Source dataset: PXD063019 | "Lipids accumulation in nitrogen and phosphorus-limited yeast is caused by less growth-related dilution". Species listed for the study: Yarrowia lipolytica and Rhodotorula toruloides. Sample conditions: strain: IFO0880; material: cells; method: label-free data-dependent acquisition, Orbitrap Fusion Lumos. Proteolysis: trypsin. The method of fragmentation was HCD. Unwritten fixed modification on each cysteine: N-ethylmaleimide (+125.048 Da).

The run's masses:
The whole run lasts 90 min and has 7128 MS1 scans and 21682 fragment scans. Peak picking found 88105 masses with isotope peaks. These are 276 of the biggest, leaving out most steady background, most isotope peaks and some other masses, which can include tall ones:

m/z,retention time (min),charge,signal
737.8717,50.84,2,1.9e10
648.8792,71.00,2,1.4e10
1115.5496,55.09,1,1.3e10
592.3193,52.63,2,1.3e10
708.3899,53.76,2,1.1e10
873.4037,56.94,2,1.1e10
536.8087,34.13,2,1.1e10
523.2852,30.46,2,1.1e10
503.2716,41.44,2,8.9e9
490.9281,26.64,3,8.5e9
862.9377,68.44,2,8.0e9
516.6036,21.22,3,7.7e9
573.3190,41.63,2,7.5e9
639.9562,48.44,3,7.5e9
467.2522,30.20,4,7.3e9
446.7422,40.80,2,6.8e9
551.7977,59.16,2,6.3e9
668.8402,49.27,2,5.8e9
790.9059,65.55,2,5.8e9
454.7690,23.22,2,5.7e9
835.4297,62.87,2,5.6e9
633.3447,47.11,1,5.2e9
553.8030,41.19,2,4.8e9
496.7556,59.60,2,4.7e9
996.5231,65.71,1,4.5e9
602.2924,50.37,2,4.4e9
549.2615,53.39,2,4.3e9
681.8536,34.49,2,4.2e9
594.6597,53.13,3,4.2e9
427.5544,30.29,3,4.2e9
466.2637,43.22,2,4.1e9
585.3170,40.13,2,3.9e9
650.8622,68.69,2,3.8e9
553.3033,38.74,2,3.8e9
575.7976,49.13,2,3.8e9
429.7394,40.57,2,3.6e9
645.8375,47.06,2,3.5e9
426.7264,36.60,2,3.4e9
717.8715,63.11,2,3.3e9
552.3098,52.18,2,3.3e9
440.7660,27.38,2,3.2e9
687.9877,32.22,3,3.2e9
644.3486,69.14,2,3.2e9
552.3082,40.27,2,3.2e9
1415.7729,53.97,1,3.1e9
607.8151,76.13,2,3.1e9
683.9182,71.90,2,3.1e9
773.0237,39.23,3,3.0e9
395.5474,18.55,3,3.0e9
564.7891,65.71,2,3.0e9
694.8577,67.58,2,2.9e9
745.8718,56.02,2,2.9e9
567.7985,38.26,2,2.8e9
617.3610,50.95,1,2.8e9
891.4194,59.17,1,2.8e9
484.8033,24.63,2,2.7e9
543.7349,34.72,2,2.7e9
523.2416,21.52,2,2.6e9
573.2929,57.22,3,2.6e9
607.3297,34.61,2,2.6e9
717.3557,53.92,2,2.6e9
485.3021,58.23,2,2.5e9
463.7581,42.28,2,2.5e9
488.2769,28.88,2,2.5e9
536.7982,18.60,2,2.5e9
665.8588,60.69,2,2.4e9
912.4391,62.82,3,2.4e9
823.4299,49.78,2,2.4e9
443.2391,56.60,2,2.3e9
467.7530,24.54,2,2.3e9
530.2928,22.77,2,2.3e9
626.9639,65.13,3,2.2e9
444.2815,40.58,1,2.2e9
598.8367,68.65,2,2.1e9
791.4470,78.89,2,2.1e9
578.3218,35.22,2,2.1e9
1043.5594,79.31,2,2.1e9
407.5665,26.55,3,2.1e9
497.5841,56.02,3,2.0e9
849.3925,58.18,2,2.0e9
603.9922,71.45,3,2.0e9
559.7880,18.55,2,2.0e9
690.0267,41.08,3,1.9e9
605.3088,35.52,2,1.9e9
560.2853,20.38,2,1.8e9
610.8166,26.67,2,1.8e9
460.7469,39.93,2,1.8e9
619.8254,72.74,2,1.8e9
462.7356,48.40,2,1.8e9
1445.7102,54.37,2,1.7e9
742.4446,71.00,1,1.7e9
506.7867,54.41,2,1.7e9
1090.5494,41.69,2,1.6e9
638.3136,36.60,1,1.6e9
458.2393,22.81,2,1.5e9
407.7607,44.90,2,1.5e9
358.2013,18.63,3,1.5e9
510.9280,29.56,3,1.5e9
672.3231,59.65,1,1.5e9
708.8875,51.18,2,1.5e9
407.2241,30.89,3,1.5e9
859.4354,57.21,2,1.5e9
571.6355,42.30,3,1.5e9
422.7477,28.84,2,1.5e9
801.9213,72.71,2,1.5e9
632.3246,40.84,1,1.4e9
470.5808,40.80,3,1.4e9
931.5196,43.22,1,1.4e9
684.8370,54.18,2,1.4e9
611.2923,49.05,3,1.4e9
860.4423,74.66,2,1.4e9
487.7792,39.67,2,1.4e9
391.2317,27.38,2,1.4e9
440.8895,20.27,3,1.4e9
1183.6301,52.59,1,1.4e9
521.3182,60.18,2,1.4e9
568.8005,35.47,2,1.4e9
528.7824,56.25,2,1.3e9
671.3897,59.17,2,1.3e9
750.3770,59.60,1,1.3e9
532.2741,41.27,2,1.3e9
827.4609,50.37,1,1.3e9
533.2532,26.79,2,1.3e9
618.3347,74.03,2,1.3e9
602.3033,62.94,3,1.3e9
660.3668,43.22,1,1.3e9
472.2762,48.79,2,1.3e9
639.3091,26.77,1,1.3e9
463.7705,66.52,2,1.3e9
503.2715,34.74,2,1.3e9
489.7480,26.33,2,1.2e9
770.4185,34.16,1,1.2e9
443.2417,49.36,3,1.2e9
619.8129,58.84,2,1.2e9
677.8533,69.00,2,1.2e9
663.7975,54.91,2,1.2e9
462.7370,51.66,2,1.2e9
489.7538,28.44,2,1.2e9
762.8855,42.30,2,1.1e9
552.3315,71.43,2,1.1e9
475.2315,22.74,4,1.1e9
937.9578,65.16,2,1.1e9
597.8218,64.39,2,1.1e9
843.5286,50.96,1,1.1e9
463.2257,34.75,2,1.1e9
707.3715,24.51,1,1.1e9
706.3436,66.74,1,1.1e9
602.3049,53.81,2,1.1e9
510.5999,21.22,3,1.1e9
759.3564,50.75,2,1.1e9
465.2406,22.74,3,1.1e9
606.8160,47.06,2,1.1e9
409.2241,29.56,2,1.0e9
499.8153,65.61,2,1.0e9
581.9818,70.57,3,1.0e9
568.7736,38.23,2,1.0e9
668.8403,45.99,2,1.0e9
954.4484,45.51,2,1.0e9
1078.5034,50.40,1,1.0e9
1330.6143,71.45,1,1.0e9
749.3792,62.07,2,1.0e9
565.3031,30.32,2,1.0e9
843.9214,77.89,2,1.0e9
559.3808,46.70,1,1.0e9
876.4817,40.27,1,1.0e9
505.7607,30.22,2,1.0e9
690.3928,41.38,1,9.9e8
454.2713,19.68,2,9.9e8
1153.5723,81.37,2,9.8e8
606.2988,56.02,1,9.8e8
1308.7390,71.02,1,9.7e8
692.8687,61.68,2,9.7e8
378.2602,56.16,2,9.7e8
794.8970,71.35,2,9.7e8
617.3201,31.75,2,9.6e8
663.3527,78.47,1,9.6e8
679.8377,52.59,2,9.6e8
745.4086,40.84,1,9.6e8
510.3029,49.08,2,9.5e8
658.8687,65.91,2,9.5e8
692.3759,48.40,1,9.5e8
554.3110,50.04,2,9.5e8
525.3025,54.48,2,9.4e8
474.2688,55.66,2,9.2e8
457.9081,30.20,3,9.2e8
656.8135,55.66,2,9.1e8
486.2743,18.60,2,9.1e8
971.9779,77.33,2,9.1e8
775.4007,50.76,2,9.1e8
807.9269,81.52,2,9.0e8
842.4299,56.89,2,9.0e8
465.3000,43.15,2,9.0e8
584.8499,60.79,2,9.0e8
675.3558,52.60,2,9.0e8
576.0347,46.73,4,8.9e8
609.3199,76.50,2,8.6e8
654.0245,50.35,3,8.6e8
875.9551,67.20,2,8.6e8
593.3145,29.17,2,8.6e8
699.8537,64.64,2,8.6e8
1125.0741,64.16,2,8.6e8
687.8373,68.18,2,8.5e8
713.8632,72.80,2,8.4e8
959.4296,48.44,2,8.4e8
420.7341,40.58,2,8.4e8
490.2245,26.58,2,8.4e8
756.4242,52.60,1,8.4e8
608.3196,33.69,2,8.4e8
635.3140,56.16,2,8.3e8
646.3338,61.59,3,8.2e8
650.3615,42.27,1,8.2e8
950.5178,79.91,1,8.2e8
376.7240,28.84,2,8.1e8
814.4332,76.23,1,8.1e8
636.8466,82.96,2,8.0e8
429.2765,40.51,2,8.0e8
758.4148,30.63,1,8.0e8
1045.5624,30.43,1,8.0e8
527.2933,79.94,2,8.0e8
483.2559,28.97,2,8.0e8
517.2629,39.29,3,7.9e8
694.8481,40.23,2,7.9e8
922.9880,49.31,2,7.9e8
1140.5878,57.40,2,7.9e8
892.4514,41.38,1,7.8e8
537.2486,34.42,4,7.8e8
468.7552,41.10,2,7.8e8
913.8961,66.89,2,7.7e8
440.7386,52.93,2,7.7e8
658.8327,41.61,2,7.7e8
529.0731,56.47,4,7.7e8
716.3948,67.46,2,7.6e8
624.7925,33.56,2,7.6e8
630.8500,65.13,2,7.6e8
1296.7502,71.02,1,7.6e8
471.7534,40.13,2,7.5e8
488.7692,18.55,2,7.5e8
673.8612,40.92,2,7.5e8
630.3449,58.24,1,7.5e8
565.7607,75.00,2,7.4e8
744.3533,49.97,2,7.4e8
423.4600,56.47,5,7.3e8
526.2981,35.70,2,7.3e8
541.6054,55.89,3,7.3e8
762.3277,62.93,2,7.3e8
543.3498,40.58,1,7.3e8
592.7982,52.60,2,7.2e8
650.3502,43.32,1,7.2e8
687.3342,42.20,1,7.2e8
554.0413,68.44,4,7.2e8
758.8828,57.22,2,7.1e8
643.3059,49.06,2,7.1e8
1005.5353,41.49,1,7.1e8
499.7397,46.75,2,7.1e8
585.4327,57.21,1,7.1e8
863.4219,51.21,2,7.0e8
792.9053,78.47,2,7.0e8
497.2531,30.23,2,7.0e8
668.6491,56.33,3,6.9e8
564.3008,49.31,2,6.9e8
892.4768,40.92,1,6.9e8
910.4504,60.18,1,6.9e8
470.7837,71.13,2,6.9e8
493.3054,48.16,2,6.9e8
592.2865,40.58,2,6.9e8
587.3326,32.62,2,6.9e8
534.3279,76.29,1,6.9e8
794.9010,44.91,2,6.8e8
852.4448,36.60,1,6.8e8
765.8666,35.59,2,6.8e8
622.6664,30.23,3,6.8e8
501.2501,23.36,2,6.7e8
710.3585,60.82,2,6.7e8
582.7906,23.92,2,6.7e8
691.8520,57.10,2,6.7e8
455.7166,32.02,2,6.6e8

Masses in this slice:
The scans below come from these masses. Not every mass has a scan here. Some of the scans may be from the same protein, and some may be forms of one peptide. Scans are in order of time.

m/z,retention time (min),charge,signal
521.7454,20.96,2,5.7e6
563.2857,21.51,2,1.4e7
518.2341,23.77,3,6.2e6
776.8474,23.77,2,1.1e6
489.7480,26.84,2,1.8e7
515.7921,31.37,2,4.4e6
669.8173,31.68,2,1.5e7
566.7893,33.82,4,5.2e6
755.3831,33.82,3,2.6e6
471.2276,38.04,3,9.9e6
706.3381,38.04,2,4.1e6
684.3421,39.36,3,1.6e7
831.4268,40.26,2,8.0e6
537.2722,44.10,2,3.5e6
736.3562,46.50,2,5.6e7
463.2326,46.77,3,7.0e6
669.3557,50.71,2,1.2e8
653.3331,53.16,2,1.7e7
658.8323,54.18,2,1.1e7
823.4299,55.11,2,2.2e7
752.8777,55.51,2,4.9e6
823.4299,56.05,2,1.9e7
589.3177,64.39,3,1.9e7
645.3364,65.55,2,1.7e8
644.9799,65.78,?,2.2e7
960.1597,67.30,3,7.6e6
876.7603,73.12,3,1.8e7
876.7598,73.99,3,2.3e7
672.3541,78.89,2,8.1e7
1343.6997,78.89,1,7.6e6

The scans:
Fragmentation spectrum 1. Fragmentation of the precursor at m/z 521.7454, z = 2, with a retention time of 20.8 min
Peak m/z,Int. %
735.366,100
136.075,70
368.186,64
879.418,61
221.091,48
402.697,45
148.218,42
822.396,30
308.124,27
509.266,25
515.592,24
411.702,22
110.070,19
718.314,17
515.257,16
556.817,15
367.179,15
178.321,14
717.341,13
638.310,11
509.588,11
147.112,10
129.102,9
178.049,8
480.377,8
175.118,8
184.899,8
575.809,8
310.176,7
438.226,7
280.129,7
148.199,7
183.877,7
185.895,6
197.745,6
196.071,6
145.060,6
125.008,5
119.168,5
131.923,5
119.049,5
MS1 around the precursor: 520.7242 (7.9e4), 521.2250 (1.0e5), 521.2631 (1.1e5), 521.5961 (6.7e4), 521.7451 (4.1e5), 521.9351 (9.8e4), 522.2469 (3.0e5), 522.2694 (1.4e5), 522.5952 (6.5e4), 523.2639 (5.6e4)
Annotation: 147.112 is y(1), 310.176 is y(2), 509.266 is y(4), 638.310 is y(5), 735.366 is y(6), 368.186 is y(6) 2+, 822.396 is y(7), 411.702 is y(7) 2+, 879.418 is y(8), 221.091 is b(2), 308.124 is b(3), 129.102 is y(1)-H2O, 402.697 is y(7)-H2O 2+, 280.129 is a(3), 145.060 is int(GS), 136.075 is Y immonium
Rank 1: YGSPEAQYK
Estimated probability: 0.99

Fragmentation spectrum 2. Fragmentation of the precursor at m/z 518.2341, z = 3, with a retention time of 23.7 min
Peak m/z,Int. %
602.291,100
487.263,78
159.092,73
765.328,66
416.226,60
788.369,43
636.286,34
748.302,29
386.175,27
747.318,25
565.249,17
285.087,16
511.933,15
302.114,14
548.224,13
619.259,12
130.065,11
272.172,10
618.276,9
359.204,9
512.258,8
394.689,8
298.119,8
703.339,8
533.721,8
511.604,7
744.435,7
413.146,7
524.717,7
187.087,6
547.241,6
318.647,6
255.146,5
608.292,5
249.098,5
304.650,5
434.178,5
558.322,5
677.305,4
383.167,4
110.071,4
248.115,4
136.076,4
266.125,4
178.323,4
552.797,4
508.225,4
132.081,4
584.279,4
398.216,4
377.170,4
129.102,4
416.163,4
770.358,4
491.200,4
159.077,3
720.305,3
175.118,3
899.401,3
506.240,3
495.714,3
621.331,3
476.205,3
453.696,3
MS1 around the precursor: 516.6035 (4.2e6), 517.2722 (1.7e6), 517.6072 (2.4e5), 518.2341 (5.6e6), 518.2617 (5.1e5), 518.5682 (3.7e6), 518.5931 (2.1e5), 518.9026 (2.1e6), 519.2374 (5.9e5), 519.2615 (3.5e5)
Annotation: 175.118 is y(1), 272.172 is y(2), 359.204 is y(3), 416.226 is y(4), 487.263 is y(5), 602.291 is y(6), 788.369 is y(7), 394.689 is y(7) 2+, 266.125 is b(2), 508.225 is b(6), 565.249 is b(7), 636.286 is b(8), 318.647 is b(8) 2+, 765.328 is b(9), 383.167 is b(9) 2+, 476.205 is b(10) 2+, 533.721 is b(11) 2+, 255.146 is y(2)-NH3, 398.216 is y(4)-H2O, 584.279 is y(6)-H2O, 770.358 is y(7)-H2O, 386.175 is y(7)-NH3 2+, 899.401 is y(8)-H2O, 248.115 is b(2)-H2O, 249.098 is b(2)-NH3, 434.178 is b(5)-NH3, 491.200 is b(6)-NH3, 547.241 is b(7)-H2O, 548.224 is b(7)-NH3, 618.276 is b(8)-H2O, 619.259 is b(8)-NH3, 747.318 is b(9)-H2O, 748.302 is b(9)-NH3, 524.717 is b(11)-H2O 2+, 608.292 is a(8), 302.114 is int(WD), 110.071 is H immonium, 159.092 is W immonium
Rank 1: QHGGAGGAEWDAGSPR
Estimated probability: 0.99

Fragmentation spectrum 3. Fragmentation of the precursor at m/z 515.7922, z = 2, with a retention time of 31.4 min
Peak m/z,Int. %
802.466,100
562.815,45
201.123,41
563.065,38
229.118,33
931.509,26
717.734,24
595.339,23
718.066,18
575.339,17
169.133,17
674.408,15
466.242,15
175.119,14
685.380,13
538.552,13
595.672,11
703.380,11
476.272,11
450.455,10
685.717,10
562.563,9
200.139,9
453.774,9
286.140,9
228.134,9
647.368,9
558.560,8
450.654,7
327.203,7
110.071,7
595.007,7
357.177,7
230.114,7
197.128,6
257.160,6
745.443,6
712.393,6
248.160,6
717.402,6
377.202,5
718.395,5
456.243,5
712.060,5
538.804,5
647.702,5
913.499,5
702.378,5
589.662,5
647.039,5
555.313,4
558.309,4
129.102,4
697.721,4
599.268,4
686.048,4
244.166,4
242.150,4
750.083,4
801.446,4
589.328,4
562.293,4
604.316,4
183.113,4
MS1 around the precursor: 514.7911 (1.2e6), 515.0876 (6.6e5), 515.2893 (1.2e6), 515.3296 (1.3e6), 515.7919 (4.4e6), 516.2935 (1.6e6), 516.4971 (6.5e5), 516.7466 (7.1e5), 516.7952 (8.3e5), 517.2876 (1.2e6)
Annotation: 248.160 is y(2), 377.202 is y(3), 476.272 is y(4), 575.339 is y(5), 674.408 is y(6), 745.443 is y(7), 802.466 is y(8), 931.509 is y(9), 229.118 is b(2), 286.140 is b(3), 357.177 is b(4), 456.243 is b(5), 555.313 is b(6), 129.102 is y(1)-H2O, 558.309 is y(5)-NH3, 913.499 is y(9)-H2O, 201.123 is a(2), 228.134 is int(GAV), 327.203 is int(GAVV)
Rank 1: VEGAVVVETK
Estimated probability: 0.99

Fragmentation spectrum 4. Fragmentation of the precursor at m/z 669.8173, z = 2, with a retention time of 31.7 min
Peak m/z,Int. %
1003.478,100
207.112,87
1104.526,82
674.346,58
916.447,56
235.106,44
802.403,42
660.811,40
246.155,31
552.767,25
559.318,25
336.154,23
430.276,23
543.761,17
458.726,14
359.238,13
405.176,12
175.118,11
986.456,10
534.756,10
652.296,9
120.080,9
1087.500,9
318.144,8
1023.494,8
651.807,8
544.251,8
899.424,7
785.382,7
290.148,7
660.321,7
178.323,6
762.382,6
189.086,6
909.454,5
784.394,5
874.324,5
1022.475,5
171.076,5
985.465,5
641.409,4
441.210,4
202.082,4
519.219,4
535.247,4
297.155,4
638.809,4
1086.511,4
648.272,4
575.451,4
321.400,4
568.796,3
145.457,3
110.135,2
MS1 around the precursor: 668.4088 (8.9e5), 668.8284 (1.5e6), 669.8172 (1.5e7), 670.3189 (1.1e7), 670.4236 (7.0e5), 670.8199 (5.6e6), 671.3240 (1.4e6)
Annotation: 175.118 is y(1), 246.155 is y(2), 359.238 is y(3), 430.276 is y(4), 559.318 is y(5), 674.346 is y(6), 802.403 is y(7), 916.447 is y(8), 458.726 is y(8) 2+, 1003.478 is y(9), 1104.526 is y(10), 552.767 is y(10) 2+, 235.106 is b(2), 336.154 is b(3), 784.394 is y(7)-H2O, 785.382 is y(7)-NH3, 899.424 is y(8)-NH3, 985.465 is y(9)-H2O, 986.456 is y(9)-NH3, 1086.511 is y(10)-H2O, 1087.500 is y(10)-NH3, 543.761 is y(10)-H2O 2+, 544.251 is y(10)-NH3 2+, 318.144 is b(3)-H2O, 405.176 is b(4)-H2O, 519.219 is b(5)-H2O, 207.112 is a(2), 660.811 is p-H2O 2+, 171.076 is int(TS-H2O), 189.086 is int(TS), 202.082 is int(SN), 120.080 is F immonium
Rank 1: SFTSNQDEAIAR
Estimated probability: 0.99

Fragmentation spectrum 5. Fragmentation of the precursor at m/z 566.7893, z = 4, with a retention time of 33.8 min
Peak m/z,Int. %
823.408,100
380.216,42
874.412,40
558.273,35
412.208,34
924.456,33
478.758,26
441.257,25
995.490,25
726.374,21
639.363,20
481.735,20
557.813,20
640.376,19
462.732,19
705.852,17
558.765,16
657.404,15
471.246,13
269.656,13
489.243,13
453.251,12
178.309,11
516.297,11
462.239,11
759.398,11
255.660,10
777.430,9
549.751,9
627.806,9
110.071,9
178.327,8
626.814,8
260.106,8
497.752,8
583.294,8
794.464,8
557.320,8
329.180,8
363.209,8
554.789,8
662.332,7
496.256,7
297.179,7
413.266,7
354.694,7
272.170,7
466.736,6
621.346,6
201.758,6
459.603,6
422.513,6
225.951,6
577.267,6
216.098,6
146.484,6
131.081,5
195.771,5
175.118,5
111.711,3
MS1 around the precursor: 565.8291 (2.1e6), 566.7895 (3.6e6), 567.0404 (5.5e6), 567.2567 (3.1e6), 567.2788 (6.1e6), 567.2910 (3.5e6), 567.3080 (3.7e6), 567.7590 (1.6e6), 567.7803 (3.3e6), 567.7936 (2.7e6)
Annotation: 175.118 is y(1), 272.170 is y(2), 496.256 is y(4), 823.408 is y(7), 412.208 is y(7) 2+, 924.456 is y(8), 462.732 is y(8) 2+, 995.490 is y(9), 554.789 is y(10) 2+, 583.294 is y(11) 2+, 626.814 is y(12) 2+, 662.332 is y(13) 2+, 705.852 is y(14) 2+, 441.257 is b(5), 269.656 is b(6) 2+, 639.363 is b(7), 471.246 is b(10) 2+, 489.243 is y(9)-H2O 2+, 621.346 is b(7)-H2O, 354.694 is b(8)-H2O 2+, 462.239 is b(10)-H2O 2+, 497.752 is b(11)-H2O 2+, 216.098 is int(SQ), 329.180 is int(ASGL), 110.071 is H immonium
Rank 1: GRGGLPTSQSASGLATPTESHPR
Estimated probability: 0.99

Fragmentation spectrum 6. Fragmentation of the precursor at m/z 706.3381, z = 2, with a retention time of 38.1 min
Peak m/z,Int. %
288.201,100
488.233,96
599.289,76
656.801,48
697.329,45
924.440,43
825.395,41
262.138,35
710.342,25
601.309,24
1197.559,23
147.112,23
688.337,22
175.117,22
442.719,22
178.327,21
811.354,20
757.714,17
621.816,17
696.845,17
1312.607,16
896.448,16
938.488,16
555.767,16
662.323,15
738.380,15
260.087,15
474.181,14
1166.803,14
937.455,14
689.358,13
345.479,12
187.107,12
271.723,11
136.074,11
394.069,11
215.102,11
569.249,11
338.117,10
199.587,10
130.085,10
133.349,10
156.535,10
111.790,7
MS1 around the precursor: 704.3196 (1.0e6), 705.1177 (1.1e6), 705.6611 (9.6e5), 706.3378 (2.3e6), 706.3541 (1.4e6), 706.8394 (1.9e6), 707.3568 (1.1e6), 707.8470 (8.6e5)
Annotation: 147.112 is y(1), 262.138 is y(2), 488.233 is y(4), 601.309 is y(5), 738.380 is y(6), 825.395 is y(7), 938.488 is y(8), 555.767 is y(10) 2+, 1197.559 is y(11), 599.289 is y(11) 2+, 1312.607 is y(12), 656.801 is y(12) 2+, 215.102 is b(2), 474.181 is b(5), 811.354 is b(8), 924.440 is b(9), 130.085 is y(1)-NH3, 569.249 is b(6)-H2O, 187.107 is a(2), 896.448 is a(9), 697.329 is p-H2O 2+, 260.087 is int(DSG)
Rank 1: VDSGDLSHLPEDK
Estimated probability: 0.99

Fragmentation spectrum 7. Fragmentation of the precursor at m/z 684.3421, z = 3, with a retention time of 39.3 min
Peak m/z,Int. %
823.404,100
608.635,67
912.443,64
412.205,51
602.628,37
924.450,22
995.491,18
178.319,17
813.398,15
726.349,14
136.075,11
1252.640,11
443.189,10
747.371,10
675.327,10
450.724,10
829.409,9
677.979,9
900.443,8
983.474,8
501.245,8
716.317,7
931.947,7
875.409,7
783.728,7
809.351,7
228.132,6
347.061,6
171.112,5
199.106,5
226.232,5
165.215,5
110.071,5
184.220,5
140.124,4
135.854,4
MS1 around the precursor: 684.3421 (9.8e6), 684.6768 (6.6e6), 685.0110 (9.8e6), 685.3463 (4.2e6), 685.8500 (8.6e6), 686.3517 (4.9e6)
Against scan 5, this peptide measures about 213.12 Da lighter. The peaks in common include that scan's y(7), y(7) 2+, y(8) and y(9). Shifted by that mass: that scan's b(5) to 228.132 (b(3) here).
Annotation: 726.349 is y(6), 823.404 is y(7), 412.205 is y(7) 2+, 924.450 is y(8), 995.491 is y(9), 1252.640 is y(12), 813.398 is y(16) 2+, 912.443 is y(18) 2+, 608.635 is y(18) 3+, 228.132 is b(3), 171.112 is int(GL), 199.106 is int(PT), 110.071 is H immonium
Rank 1: GGLPTSQSASGLATPTESHPR
Estimated probability: 0.90

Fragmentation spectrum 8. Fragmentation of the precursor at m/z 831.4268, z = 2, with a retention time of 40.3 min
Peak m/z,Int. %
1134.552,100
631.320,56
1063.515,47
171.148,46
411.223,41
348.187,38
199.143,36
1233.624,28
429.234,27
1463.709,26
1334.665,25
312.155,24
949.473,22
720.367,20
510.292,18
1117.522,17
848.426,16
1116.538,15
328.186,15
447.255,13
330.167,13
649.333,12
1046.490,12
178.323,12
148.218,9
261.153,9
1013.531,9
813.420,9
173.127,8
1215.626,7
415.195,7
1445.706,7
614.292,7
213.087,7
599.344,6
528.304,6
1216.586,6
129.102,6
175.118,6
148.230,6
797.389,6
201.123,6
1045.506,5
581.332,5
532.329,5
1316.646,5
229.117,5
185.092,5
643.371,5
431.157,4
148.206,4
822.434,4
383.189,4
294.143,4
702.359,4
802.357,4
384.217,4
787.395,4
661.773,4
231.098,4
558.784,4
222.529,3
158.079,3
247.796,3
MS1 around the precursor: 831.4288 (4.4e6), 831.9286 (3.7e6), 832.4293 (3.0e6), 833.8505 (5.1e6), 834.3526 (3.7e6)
Annotation: 261.153 is y(2), 348.187 is y(3), 447.255 is y(4), 649.333 is y(5), 720.367 is y(6), 848.426 is y(7), 949.473 is y(8), 1063.515 is y(9), 1134.552 is y(10), 1233.624 is y(11), 1334.665 is y(12), 1463.709 is y(13), 199.143 is b(2), 328.186 is b(3), 429.234 is b(4), 528.304 is b(5), 599.344 is b(6), 1013.531 is b(10), 129.102 is y(1)-H2O, 631.320 is y(5)-H2O, 702.359 is y(6)-H2O, 1045.506 is y(9)-H2O, 1046.490 is y(9)-NH3, 1116.538 is y(10)-H2O, 1117.522 is y(10)-NH3, 1216.586 is y(11)-NH3, 1445.706 is y(13)-H2O, 411.223 is b(4)-H2O, 510.292 is b(5)-H2O, 581.332 is b(6)-H2O, 171.148 is a(2), 173.127 is int(TV-CO), 201.123 is int(TV), 213.087 is int(ET-H2O), 229.117 is int(VE), 231.098 is int(ET), 312.155 is int(VET-H2O), 330.167 is int(VET), 415.195 is int(ANTQ)
Rank 1: VVETVANTQAW(+15.99)VSNK
Estimated probability: 0.90

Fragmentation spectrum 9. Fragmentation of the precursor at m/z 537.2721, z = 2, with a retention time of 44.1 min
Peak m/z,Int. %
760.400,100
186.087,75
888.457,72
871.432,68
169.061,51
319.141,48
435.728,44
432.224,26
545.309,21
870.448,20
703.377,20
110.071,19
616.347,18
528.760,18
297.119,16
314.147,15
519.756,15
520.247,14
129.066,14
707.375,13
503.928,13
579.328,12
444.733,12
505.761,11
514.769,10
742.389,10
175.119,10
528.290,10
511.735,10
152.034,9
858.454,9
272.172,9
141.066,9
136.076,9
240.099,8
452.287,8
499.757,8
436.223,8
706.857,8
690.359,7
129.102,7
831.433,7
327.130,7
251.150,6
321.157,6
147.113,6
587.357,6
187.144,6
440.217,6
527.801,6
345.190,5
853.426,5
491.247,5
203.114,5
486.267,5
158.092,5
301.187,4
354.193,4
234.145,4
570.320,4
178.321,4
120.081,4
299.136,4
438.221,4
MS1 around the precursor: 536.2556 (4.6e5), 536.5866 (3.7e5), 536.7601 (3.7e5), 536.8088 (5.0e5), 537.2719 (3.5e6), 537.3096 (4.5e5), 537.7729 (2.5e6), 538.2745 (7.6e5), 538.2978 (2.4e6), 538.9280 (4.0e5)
Annotation: 319.141 is y(2), 432.224 is y(3), 545.309 is y(4), 616.347 is y(5), 703.377 is y(6), 760.400 is y(7), 888.457 is y(8), 444.733 is y(8) 2+, 186.087 is b(2), 314.147 is b(3), 742.389 is y(7)-H2O, 870.448 is y(8)-H2O, 871.432 is y(8)-NH3, 435.728 is y(8)-H2O 2+, 436.223 is y(8)-NH3 2+, 499.757 is y(9)-H2O 2+, 169.061 is b(2)-NH3, 297.119 is b(3)-NH3, 438.221 is b(9)-NH3 2+, 158.092 is a(2), 528.760 is p-NH3 2+, 251.150 is int(LH), 110.071 is H immonium, 136.076 is Y immonium
Rank 1: GQQGSALLHY
Estimated probability: 0.99

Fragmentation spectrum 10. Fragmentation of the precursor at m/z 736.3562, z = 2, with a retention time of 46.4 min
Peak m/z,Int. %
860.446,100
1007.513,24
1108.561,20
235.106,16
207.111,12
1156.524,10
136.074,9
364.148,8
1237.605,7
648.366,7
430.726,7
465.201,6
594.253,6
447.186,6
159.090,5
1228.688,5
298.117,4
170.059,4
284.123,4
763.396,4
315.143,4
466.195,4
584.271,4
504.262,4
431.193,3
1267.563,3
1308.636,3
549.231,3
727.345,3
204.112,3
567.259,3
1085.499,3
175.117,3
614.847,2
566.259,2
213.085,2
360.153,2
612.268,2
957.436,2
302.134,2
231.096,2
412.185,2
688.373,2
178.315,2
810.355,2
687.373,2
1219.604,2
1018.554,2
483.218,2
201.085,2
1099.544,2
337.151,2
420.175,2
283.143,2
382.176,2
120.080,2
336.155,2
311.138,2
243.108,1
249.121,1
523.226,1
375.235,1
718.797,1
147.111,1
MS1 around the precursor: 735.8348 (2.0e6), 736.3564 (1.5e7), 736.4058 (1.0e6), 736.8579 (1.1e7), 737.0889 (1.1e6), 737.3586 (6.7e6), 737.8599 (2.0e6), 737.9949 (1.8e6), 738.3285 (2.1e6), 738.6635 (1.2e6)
Annotation: 175.117 is y(1), 375.235 is y(3), 648.366 is y(6), 763.396 is y(7), 860.446 is y(8), 430.726 is y(8) 2+, 1007.513 is y(9), 504.262 is y(9) 2+, 1108.561 is y(10), 1237.605 is y(11), 1308.636 is y(12), 235.106 is b(2), 364.148 is b(3), 465.201 is b(4), 612.268 is b(5), 1219.604 is y(11)-H2O, 447.186 is b(4)-H2O, 594.253 is b(5)-H2O, 207.111 is a(2), 336.155 is a(3), 584.271 is a(5), 727.345 is p-H2O 2+, 201.085 is int(AE), 213.085 is int(PD), 231.096 is int(ET), 249.121 is int(TF), 284.123 is int(AET-H2O), 302.134 is int(AET), 360.153 is int(FPD), 120.080 is F immonium, 136.074 is Y immonium
Rank 1: YAETFPDTTATVR
Estimated probability: 0.99

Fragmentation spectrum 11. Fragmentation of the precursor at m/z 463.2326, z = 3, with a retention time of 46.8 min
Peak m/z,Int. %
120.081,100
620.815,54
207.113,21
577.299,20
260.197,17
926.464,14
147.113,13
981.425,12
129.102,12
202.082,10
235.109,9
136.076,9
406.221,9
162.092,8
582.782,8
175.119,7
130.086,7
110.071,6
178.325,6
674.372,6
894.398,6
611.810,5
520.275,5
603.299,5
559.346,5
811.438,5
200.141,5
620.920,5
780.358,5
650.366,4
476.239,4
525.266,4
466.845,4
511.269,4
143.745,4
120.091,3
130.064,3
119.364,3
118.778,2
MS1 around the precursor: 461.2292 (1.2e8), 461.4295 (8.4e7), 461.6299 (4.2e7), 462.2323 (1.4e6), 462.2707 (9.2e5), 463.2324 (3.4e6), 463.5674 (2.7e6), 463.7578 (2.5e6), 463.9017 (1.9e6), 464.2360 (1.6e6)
Annotation: 147.113 is y(1), 260.197 is y(2), 559.346 is y(5), 674.372 is y(6), 811.438 is y(7), 406.221 is y(7) 2+, 926.464 is y(8), 520.275 is y(9) 2+, 577.299 is y(10) 2+, 620.815 is y(11) 2+, 235.109 is b(2), 129.102 is y(1)-H2O, 130.086 is y(1)-NH3, 511.269 is y(9)-H2O 2+, 611.810 is y(11)-H2O 2+, 207.113 is a(2), 202.082 is int(SN), 110.071 is H immonium, 120.081 is F immonium
Rank 1: FSNLDHDIGEIK
Estimated probability: 0.99

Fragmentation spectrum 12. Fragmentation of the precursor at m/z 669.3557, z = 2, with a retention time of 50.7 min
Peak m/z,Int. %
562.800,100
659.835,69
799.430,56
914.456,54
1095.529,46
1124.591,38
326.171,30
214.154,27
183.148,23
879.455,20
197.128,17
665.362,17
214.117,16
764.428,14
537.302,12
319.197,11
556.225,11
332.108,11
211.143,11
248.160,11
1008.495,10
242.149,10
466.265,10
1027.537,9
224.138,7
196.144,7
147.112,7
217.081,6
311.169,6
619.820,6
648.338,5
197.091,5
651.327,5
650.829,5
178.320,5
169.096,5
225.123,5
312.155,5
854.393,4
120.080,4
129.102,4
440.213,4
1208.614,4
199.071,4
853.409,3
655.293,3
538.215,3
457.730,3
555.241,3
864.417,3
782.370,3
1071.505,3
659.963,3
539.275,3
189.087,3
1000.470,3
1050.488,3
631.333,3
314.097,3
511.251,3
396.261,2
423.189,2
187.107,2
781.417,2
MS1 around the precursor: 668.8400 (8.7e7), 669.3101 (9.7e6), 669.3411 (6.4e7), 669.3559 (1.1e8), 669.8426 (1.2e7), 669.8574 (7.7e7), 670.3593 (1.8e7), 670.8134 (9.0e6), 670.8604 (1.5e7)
Annotation: 147.112 is y(1), 631.333 is y(6), 799.430 is y(8), 914.456 is y(9), 457.730 is y(9) 2+, 1027.537 is y(10), 1124.591 is y(11), 562.800 is y(11) 2+, 619.820 is y(12) 2+, 214.117 is b(2), 311.169 is b(3), 539.275 is b(5), 129.102 is y(1)-H2O, 781.417 is y(8)-H2O, 197.091 is b(2)-NH3, 326.171 is int(PID), 440.213 is int(NPID), 511.251 is int(PANID)
Rank 1: VNPIDPANIDAAK
Estimated probability: 0.99
Probable second peptide in the scan: QLSEDVQAFATK (2+, m/z 668.84): 242.149 is b(2), 248.160 is y(2), 319.197 is y(3), 466.265 is y(4), 537.302 is y(5), 665.362 is y(6), 764.428 is y(7), 879.455 is y(8), 1008.495 is y(9), 1095.529 is y(10), 1208.614 is y(11)

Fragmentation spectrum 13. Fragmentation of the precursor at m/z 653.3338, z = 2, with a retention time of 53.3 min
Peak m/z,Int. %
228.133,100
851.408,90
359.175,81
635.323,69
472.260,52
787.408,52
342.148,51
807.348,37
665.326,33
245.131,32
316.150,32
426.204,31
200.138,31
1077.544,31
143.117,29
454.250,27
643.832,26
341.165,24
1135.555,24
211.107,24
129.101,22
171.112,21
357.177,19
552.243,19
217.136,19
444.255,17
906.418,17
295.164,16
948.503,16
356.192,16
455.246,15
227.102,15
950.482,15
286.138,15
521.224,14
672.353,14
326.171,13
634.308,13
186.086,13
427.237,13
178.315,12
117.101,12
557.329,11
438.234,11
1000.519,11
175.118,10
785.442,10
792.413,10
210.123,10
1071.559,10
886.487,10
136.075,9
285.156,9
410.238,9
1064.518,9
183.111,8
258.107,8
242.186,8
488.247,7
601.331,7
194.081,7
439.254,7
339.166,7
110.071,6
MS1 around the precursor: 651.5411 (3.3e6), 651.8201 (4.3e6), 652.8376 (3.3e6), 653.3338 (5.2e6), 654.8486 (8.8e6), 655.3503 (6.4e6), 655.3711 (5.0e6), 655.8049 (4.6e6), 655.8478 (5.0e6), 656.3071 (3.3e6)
Annotation: 175.118 is y(1), 552.243 is y(4), 665.326 is y(5), 851.408 is y(6), 426.204 is y(6) 2+, 950.482 is y(7), 1064.518 is y(8), 1135.555 is y(9), 171.112 is b(2), 356.192 is b(4), 488.247 is y(4)-CH4SO, 601.331 is y(5)-CH4SO, 787.408 is y(6)-CH4SO, 1000.519 is y(8)-CH4SO, 1071.559 is y(9)-CH4SO, 339.166 is b(4)-NH3, 438.234 is b(5)-NH3, 143.117 is a(2), 285.156 is int(VAN)
Rank 1: AVANVWITEM(+15.99)R
Estimated probability: 0.99

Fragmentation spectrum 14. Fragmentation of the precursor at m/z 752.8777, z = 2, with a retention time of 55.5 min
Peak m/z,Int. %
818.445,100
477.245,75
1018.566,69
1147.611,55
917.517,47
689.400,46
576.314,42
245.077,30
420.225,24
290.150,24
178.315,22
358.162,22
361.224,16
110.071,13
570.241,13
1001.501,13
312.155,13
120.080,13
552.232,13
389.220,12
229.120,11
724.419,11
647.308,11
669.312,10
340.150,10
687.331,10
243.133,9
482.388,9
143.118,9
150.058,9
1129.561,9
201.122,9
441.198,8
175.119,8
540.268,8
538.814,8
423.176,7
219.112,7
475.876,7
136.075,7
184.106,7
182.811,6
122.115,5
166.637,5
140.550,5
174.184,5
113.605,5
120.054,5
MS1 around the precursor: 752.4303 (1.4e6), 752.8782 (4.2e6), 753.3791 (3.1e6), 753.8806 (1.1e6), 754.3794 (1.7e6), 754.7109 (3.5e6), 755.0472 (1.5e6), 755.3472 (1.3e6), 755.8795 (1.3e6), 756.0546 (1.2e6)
Annotation: 175.119 is y(1), 420.225 is y(4), 477.245 is y(5), 576.314 is y(6), 689.400 is y(7), 818.445 is y(8), 917.517 is y(9), 1018.566 is y(10), 1147.611 is y(11), 245.077 is b(2), 358.162 is b(3), 687.331 is b(6), 340.150 is b(3)-H2O, 570.241 is b(5)-H2O, 669.312 is b(6)-H2O, 229.120 is int(DI)
Rank 1: EDIETVELVGGSTR
Estimated probability: 0.99

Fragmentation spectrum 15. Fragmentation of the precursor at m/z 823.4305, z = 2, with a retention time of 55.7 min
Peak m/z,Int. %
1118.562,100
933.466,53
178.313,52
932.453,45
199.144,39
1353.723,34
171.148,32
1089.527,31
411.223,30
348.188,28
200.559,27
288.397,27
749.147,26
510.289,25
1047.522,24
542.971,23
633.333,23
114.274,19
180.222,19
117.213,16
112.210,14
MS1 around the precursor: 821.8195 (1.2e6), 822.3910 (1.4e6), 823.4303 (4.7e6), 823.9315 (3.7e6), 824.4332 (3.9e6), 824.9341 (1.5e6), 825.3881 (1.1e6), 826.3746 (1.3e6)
Relative to scan 8, this peptide measures about 15.99 Da lighter. Shared peaks include that scan's b(2) and y(3). Shifted by that mass: scan 8's y(5) to 633.333, y(8) to 933.466, y(9) to 1047.522, y(10) to 1118.562.
Annotation: 348.188 is y(3), 633.333 is y(5), 933.466 is y(8), 1047.522 is y(9), 1118.562 is y(10), 199.144 is b(2), 411.223 is b(4)-H2O, 510.289 is b(5)-H2O, 171.148 is a(2)
Rank 1: VVETVANTQAWVSNK
Estimated probability: 0.90

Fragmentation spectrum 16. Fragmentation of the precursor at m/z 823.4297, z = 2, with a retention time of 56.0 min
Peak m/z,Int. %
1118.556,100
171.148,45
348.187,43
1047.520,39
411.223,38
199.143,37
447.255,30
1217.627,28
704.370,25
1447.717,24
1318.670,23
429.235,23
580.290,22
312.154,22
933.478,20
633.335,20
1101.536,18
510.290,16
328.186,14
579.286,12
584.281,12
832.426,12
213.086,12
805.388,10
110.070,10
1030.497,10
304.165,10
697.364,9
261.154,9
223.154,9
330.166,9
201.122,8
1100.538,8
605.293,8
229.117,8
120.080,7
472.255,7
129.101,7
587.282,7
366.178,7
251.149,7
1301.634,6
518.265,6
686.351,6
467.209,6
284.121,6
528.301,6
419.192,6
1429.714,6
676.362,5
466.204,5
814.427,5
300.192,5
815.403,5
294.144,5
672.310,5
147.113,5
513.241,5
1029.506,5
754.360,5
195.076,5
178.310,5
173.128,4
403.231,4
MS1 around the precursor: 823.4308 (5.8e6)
Same precursor as scan 15 and at about the same time. The peaks in common include that scan's b(2), y(3), y(5), y(8), y(9) and y(10).
Annotation: 147.113 is y(1), 261.154 is y(2), 348.187 is y(3), 447.255 is y(4), 633.335 is y(5), 704.370 is y(6), 832.426 is y(7), 933.478 is y(8), 1047.520 is y(9), 1118.556 is y(10), 1217.627 is y(11), 1318.670 is y(12), 1447.717 is y(13), 199.143 is b(2), 328.186 is b(3), 429.235 is b(4), 528.301 is b(5), 814.427 is b(8), 129.101 is y(1)-H2O, 815.403 is y(7)-NH3, 1029.506 is y(9)-H2O, 1030.497 is y(9)-NH3, 1100.538 is y(10)-H2O, 1101.536 is y(10)-NH3, 1301.634 is y(12)-NH3, 1429.714 is y(13)-H2O, 411.223 is b(4)-H2O, 510.290 is b(5)-H2O, 171.148 is a(2), 300.192 is a(3), 173.128 is int(TV-CO), 201.122 is int(TV), 229.117 is int(VE), 312.154 is int(VET-H2O), 330.166 is int(VET)
Rank 1: VVETVANTQAWVSNK
Estimated probability: 0.99

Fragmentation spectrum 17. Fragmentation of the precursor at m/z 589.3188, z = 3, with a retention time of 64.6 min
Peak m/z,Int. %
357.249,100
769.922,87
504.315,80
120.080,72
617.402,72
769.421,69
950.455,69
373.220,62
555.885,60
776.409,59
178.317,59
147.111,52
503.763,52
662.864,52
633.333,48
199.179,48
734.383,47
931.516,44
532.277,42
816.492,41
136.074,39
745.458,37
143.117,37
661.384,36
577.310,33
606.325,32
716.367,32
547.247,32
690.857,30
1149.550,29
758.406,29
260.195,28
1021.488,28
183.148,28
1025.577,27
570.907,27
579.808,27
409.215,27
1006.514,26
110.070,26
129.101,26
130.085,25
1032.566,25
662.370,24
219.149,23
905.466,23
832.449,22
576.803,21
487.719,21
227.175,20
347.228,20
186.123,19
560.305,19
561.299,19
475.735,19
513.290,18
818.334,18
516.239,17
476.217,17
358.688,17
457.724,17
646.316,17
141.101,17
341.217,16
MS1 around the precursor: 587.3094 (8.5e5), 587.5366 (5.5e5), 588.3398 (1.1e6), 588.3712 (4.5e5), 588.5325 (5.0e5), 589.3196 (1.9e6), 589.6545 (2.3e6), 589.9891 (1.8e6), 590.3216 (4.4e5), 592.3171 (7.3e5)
Annotation: 147.111 is y(1), 260.195 is y(2), 357.249 is y(3), 504.315 is y(4), 617.402 is y(5), 745.458 is y(6), 816.492 is y(7), 931.516 is y(8), 1032.566 is y(9), 633.333 is b(5), 734.383 is b(6), 950.455 is b(8), 475.735 is b(8) 2+, 1021.488 is b(9), 1149.550 is b(10), 129.101 is y(1)-H2O, 130.085 is y(1)-NH3, 120.080 is b(2)-NH3 2+, 716.367 is b(6)-H2O, 358.688 is b(6)-H2O 2+, 409.215 is b(7)-H2O 2+
Rank 1: VREFTTTDAQLFPIK
Estimated probability: 0.99

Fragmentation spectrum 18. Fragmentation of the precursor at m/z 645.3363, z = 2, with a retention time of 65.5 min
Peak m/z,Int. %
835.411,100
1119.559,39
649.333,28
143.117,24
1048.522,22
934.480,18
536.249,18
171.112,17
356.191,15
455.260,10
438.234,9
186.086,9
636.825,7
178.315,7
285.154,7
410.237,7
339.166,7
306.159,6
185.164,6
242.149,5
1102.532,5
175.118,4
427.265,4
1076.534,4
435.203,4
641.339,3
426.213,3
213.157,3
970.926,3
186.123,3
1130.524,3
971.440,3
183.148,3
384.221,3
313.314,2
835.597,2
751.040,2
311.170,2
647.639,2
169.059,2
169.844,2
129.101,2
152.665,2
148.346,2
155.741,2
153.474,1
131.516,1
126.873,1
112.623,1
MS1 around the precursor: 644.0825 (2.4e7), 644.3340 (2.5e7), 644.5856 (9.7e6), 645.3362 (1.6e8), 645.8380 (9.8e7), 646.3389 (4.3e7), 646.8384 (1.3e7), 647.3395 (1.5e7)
Compared with scan 13, the neutral mass is about 15.99 Da lighter. The peaks in common include that scan's b(2), b(4) and y(1). Moved by the same mass: that scan's y(4) to 536.249, y(5) to 649.333, y(6) to 835.411, y(7) to 934.480, y(8) to 1048.522.
Annotation: 175.118 is y(1), 306.159 is y(2), 435.203 is y(3), 536.249 is y(4), 649.333 is y(5), 835.411 is y(6), 934.480 is y(7), 1048.522 is y(8), 1119.559 is y(9), 171.112 is b(2), 242.149 is b(3), 356.191 is b(4), 455.260 is b(5), 641.339 is b(6), 1102.532 is y(9)-NH3, 339.166 is b(4)-NH3, 438.234 is b(5)-NH3, 143.117 is a(2), 427.265 is a(5), 636.825 is p-NH3 2+, 186.086 is int(AN), 285.154 is int(VAN), 384.221 is int(VANV)
Rank 1: AVANVWITEMR
Estimated probability: 0.99

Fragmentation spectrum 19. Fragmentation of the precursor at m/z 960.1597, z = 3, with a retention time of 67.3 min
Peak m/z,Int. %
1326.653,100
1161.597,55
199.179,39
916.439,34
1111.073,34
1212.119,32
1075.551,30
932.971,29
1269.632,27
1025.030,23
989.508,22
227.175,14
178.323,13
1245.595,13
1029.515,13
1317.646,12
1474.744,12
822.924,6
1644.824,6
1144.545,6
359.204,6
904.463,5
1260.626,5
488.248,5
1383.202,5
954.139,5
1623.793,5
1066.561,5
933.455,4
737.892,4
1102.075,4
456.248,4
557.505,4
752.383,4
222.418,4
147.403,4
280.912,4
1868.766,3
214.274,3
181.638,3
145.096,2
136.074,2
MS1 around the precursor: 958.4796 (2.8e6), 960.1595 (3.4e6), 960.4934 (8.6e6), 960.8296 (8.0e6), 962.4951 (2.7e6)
Annotation: 359.204 is y(3), 488.248 is y(4), 916.439 is y(8), 1029.515 is y(9), 1144.545 is y(10), 1245.595 is y(11), 1474.744 is y(13), 1644.824 is y(15), 822.924 is y(15) 2+, 904.463 is y(16) 2+, 932.971 is y(17) 2+, 989.508 is y(18) 2+, 1025.030 is y(19) 2+, 1075.551 is y(20) 2+, 1111.073 is y(21) 2+, 1161.597 is y(22) 2+, 1212.119 is y(23) 2+, 1269.632 is y(24) 2+, 1326.653 is y(25) 2+, 1383.202 is y(26) 2+, 227.175 is b(2), 456.248 is b(4), 1260.626 is b(24) 2+, 1066.561 is y(20)-H2O 2+, 1102.075 is y(21)-H2O 2+, 1317.646 is y(25)-H2O 2+, 199.179 is a(2), 136.074 is Y immonium
Rank 1: LINDTTATALGYGITKTDLPTTEEPSR
Estimated probability: 0.99

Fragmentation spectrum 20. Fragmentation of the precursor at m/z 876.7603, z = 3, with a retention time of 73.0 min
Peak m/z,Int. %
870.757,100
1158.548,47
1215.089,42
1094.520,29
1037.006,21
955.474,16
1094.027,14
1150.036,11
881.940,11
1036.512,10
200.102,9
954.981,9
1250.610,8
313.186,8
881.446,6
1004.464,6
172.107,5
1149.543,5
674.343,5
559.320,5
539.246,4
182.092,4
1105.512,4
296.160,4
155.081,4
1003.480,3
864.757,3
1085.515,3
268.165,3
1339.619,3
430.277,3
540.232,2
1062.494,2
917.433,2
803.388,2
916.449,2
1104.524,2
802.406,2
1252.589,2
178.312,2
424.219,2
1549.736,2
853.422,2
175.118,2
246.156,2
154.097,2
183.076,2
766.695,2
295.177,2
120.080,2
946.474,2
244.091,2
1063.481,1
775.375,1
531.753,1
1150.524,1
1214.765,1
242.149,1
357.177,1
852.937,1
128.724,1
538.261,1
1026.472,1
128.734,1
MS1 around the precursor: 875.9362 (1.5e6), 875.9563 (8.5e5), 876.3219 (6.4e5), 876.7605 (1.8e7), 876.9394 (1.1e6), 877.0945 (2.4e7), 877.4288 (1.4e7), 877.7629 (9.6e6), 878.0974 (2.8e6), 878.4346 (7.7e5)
Relative to scan 4, this peptide measures about 1289.64 Da heavier. The peaks in common include that scan's y(1), y(2), y(4), y(5), y(6) and y(7).
Annotation: 175.118 is y(1), 246.156 is y(2), 430.277 is y(4), 559.320 is y(5), 674.343 is y(6), 802.406 is y(7), 917.433 is y(8), 1004.464 is y(9), 1105.512 is y(10), 1252.589 is y(11), 1339.619 is y(12), 1549.736 is y(14), 775.375 is y(14) 2+, 853.422 is y(15) 2+, 881.940 is y(16) 2+, 955.474 is y(17) 2+, 1037.006 is y(18) 2+, 1094.520 is y(19) 2+, 1158.548 is y(20) 2+, 1215.089 is y(21) 2+, 1250.610 is y(22) 2+, 200.102 is b(2), 313.186 is b(3), 946.474 is y(17)-H2O 2+, 1085.515 is y(19)-H2O 2+, 1149.543 is y(20)-H2O 2+, 1150.036 is y(20)-NH3 2+, 182.092 is b(2)-H2O, 183.076 is b(2)-NH3, 295.177 is b(3)-H2O, 296.160 is b(3)-NH3, 424.219 is b(4)-NH3, 538.261 is b(5)-H2O, 539.246 is b(5)-NH3, 1062.494 is b(9)-NH3, 531.753 is b(9)-NH3 2+, 1026.472 is b(18)-H2O 2+, 172.107 is a(2), 870.757 is p-H2O 3+, 242.149 is int(IQ), 244.091 is int(QD), 357.177 is int(IQD), 120.080 is F immonium
Rank 1: QAIQDYFGRPLSFTSN(+0.98)QDEAIAR
Estimated probability: 0.65
Alternative assignments: QAIQDYFGRPLSFTSNQ(+0.98)DEAIAR - 0.35
The site of the modification is ambiguous.

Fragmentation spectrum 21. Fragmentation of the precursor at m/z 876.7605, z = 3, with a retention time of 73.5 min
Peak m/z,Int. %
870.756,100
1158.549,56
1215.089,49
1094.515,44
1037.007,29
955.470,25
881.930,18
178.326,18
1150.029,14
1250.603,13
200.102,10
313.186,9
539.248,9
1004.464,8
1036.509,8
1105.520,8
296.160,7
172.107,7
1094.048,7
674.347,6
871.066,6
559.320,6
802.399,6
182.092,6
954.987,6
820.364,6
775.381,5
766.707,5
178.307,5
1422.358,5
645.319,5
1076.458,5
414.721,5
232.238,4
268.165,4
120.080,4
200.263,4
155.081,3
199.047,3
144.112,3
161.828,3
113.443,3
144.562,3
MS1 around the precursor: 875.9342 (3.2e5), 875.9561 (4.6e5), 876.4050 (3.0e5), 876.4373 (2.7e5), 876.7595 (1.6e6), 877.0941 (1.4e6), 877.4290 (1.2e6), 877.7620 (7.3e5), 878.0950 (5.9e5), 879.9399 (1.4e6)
Compared with scan 4, this peptide measures about 1289.64 Da heavier. The peaks in common include scan 4's y(5), y(6) and y(7).
Annotation: 559.320 is y(5), 674.347 is y(6), 802.399 is y(7), 1004.464 is y(9), 1105.520 is y(10), 775.381 is y(14) 2+, 881.930 is y(16) 2+, 955.470 is y(17) 2+, 1037.007 is y(18) 2+, 1094.515 is y(19) 2+, 1158.549 is y(20) 2+, 1215.089 is y(21) 2+, 1250.603 is y(22) 2+, 200.102 is b(2), 313.186 is b(3), 1150.029 is y(20)-NH3 2+, 182.092 is b(2)-H2O, 296.160 is b(3)-NH3, 539.248 is b(5)-NH3, 172.107 is a(2), 870.756 is p-H2O 3+, 120.080 is F immonium
Rank 1: QAIQDYFGRPLSFTSN(+0.98)QDEAIAR
Estimated probability: 0.95

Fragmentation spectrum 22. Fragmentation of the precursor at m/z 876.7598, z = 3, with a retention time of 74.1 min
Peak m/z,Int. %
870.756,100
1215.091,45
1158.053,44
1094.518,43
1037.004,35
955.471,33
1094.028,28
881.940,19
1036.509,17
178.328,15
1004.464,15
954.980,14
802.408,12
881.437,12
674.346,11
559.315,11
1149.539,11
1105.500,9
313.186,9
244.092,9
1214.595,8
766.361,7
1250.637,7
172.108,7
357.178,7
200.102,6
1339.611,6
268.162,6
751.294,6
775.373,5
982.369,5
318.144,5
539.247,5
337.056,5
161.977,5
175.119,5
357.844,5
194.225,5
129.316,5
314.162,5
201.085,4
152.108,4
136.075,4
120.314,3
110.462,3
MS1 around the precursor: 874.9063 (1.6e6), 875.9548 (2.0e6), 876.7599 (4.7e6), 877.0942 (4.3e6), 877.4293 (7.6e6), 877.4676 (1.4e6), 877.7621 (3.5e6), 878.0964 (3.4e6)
The same precursor as scan 21. Recurring here: that scan's y(9), y(10), y(14) 2+, y(16) 2+, y(17) 2+, y(18) 2+, y(19) 2+ and y(21) 2+.
Annotation: 175.119 is y(1), 559.315 is y(5), 674.346 is y(6), 802.408 is y(7), 1004.464 is y(9), 1105.500 is y(10), 1339.611 is y(12), 775.373 is y(14) 2+, 881.940 is y(16) 2+, 955.471 is y(17) 2+, 1037.004 is y(18) 2+, 1094.518 is y(19) 2+, 1215.091 is y(21) 2+, 200.102 is b(2), 313.186 is b(3), 1149.539 is y(20)-H2O 2+, 539.247 is b(5)-NH3, 172.108 is a(2), 870.756 is p-H2O 3+, 201.085 is int(EA), 244.092 is int(QD), 357.178 is int(IQD), 136.075 is Y immonium
Rank 1: QAIQDYFGRPLSFTSN(+0.98)QDEAIAR
Estimated probability: 0.90

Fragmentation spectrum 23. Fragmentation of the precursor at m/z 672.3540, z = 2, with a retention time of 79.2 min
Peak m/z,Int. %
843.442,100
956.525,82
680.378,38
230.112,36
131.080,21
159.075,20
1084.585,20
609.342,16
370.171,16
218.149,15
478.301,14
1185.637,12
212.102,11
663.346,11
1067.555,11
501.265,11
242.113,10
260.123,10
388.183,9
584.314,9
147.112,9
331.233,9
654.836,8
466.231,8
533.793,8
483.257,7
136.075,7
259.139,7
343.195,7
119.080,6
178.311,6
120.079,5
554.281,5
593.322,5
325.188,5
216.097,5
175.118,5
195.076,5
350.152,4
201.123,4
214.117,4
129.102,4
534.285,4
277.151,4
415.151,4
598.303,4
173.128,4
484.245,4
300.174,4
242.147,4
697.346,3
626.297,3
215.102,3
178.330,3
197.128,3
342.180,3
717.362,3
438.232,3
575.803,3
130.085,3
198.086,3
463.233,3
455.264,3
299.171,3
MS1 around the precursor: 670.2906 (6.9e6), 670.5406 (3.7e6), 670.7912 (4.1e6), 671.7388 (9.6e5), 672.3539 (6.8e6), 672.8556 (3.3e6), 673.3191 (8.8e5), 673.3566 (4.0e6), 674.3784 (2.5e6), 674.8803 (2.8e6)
Annotation: 147.112 is y(1), 218.149 is y(2), 331.233 is y(3), 478.301 is y(4), 609.342 is y(5), 680.378 is y(6), 843.442 is y(7), 956.525 is y(8), 1084.585 is y(9), 1185.637 is y(10), 593.322 is y(10) 2+, 159.075 is b(2), 260.123 is b(3), 388.183 is b(4), 501.265 is b(5), 129.102 is y(1)-H2O, 130.085 is y(1)-NH3, 201.123 is y(2)-NH3, 1067.555 is y(9)-NH3, 534.285 is y(9)-NH3 2+, 584.314 is y(10)-H2O 2+, 242.113 is b(3)-H2O, 370.171 is b(4)-H2O, 483.257 is b(5)-H2O, 484.245 is b(5)-NH3, 717.362 is b(7)-H2O, 131.080 is a(2), 663.346 is p-H2O 2+, 212.102 is int(TQ-H2O), 230.112 is int(TQ), 242.147 is int(QL), 277.151 is int(LY), 325.188 is int(TQL-H2O), 343.195 is int(TQL), 350.152 is int(AMF), 463.233 is int(AMFL), 120.079 is F immonium, 136.075 is Y immonium
Rank 1: SATQLYAMFLAK
Estimated probability: 0.99

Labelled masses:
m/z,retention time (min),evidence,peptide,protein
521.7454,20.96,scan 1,YGSPEAQYK,BY PROTMAP: gi|472581057|gb|EMS18812.1| ubiquitin-protein ligase Sel1/Ubx2 [Rhodosporidium toruloides NP11] gi|647403173|emb|CDR49331.1| RHTO0S25e01464g1_1 [Rhodosporidium toruloides] (A0A0K3CJR6)
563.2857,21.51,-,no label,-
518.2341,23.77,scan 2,QHGGAGGAEWDAGSPR,BY PROTMAP: gi|342319129|gb|EGU11080.1| Aldo-keto reductase [Rhodotorula glutinis ATCC 204091] (A0A0K3CB18)
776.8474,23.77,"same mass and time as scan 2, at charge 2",QHGGAGGAEWDAGSPR,BY PROTMAP: gi|342319129|gb|EGU11080.1| Aldo-keto reductase [Rhodotorula glutinis ATCC 204091] (A0A0K3CB18)
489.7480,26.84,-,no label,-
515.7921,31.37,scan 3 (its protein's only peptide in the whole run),VEGAVVVETK,DNA-(apurinic or apyrimidinic site) lyase (A0A0K3CHA7) (rests on one peptide)
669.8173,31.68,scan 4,SFTSNQDEAIAR,FGENESH: predicted gene_16.44 protein (A0A0K3CR26)
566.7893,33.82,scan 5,GRGGLPTSQSASGLATPTESHPR,Uncharacterized protein (A0A0K3CUZ3)
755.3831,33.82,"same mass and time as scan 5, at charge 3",GRGGLPTSQSASGLATPTESHPR,Uncharacterized protein (A0A0K3CUZ3)
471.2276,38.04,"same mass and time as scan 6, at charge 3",VDSGDLSHLPEDK,FGENESH: predicted gene_16.44 protein (A0A0K3CR26)
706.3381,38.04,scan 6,VDSGDLSHLPEDK,FGENESH: predicted gene_16.44 protein (A0A0K3CR26)
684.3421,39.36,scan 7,GGLPTSQSASGLATPTESHPR,Uncharacterized protein (A0A0K3CUZ3)
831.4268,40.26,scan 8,VVETVANTQAW(+15.99)VSNK,FGENESH: predicted gene_16.44 protein (A0A0K3CR26)
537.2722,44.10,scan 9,GQQGSALLHY,BY PROTMAP: gi|472581057|gb|EMS18812.1| ubiquitin-protein ligase Sel1/Ubx2 [Rhodosporidium toruloides NP11] gi|647403173|emb|CDR49331.1| RHTO0S25e01464g1_1 [Rhodosporidium toruloides] (A0A0K3CJR6)
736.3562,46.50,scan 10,YAETFPDTTATVR,mRNA 3'-end-processing protein RNA14 (A0A0K3C5W3)
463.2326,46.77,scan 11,FSNLDHDIGEIK,BY PROTMAP: gi|342319129|gb|EGU11080.1| Aldo-keto reductase [Rhodotorula glutinis ATCC 204091] (A0A0K3CB18)
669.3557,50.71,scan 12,VNPIDPANIDAAK,mRNA 3'-end-processing protein RNA14 (A0A0K3C5W3)
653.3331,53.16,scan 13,AVANVWITEM(+15.99)R,mRNA 3'-end-processing protein RNA14 (A0A0K3C5W3)
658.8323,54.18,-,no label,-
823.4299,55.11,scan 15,VVETVANTQAWVSNK,FGENESH: predicted gene_16.44 protein (A0A0K3CR26)
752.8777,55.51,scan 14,EDIETVELVGGSTR,FGENESH: predicted gene_16.44 protein (A0A0K3CR26)
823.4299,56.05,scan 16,VVETVANTQAWVSNK,FGENESH: predicted gene_16.44 protein (A0A0K3CR26)
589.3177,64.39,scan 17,VREFTTTDAQLFPIK,FGENESH: predicted gene_16.44 protein (A0A0K3CR26)
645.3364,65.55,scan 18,AVANVWITEMR,mRNA 3'-end-processing protein RNA14 (A0A0K3C5W3)
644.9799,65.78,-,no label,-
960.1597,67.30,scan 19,LINDTTATALGYGITKTDLPTTEEPSR,FGENESH: predicted gene_16.44 protein (A0A0K3CR26)
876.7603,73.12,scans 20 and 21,QAIQDYFGRPLSFTSN(+0.98)QDEAIAR,FGENESH: predicted gene_16.44 protein (A0A0K3CR26)
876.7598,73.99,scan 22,QAIQDYFGRPLSFTSN(+0.98)QDEAIAR,FGENESH: predicted gene_16.44 protein (A0A0K3CR26)
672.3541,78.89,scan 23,SATQLYAMFLAK,FGENESH: predicted gene_16.44 protein (A0A0K3CR26)
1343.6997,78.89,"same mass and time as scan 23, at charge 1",SATQLYAMFLAK,FGENESH: predicted gene_16.44 protein (A0A0K3CR26)

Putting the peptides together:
- Scans 1 and 9: 2 peptides of BY PROTMAP: gi|472581057|gb|EMS18812.1| ubiquitin-protein ligase Sel1/Ubx2 [Rhodosporidium toruloides NP11] gi|647403173|emb|CDR49331.1| RHTO0S25e01464g1_1 [Rhodosporidium toruloides] (FGENESH: predicted gene_9.370, A0A0K3CJR6). These scans cover residues 275-283 and 303-312 of its 1080 residues.
- Scans 2 and 11: 2 peptides of BY PROTMAP: gi|342319129|gb|EGU11080.1| Aldo-keto reductase [Rhodotorula glutinis ATCC 204091] (FGENESH: predicted gene_3.47, A0A0K3CB18). These scans cover residues 1584-1595 and 1645-1660 of its 1800 residues.
- Scans 4, 6, 8, 14, 15, 16, 17, 19, 20, 21, 22 and 23: 8 peptides of FGENESH: predicted gene_16.44 protein (FGENESH: predicted gene_16.44, A0A0K3CR26). These scans cover residues 113-124, 170-196, 332-345, 351-373, 388-402, 681-693 and 697-711 of its 793 residues.
- Scans 5 and 7: 2 peptides of Uncharacterized protein (FGENESH: predicted gene_16.8, A0A0K3CUZ3). These scans cover residues 557-579 of its 1120 residues.
- Scans 10, 12, 13 and 18: 3 peptides of mRNA 3'-end-processing protein RNA14 (FGENESH: predicted gene_1.89, A0A0K3C5W3). These scans cover residues 314-326, 642-652 and 775-787 of its 991 residues.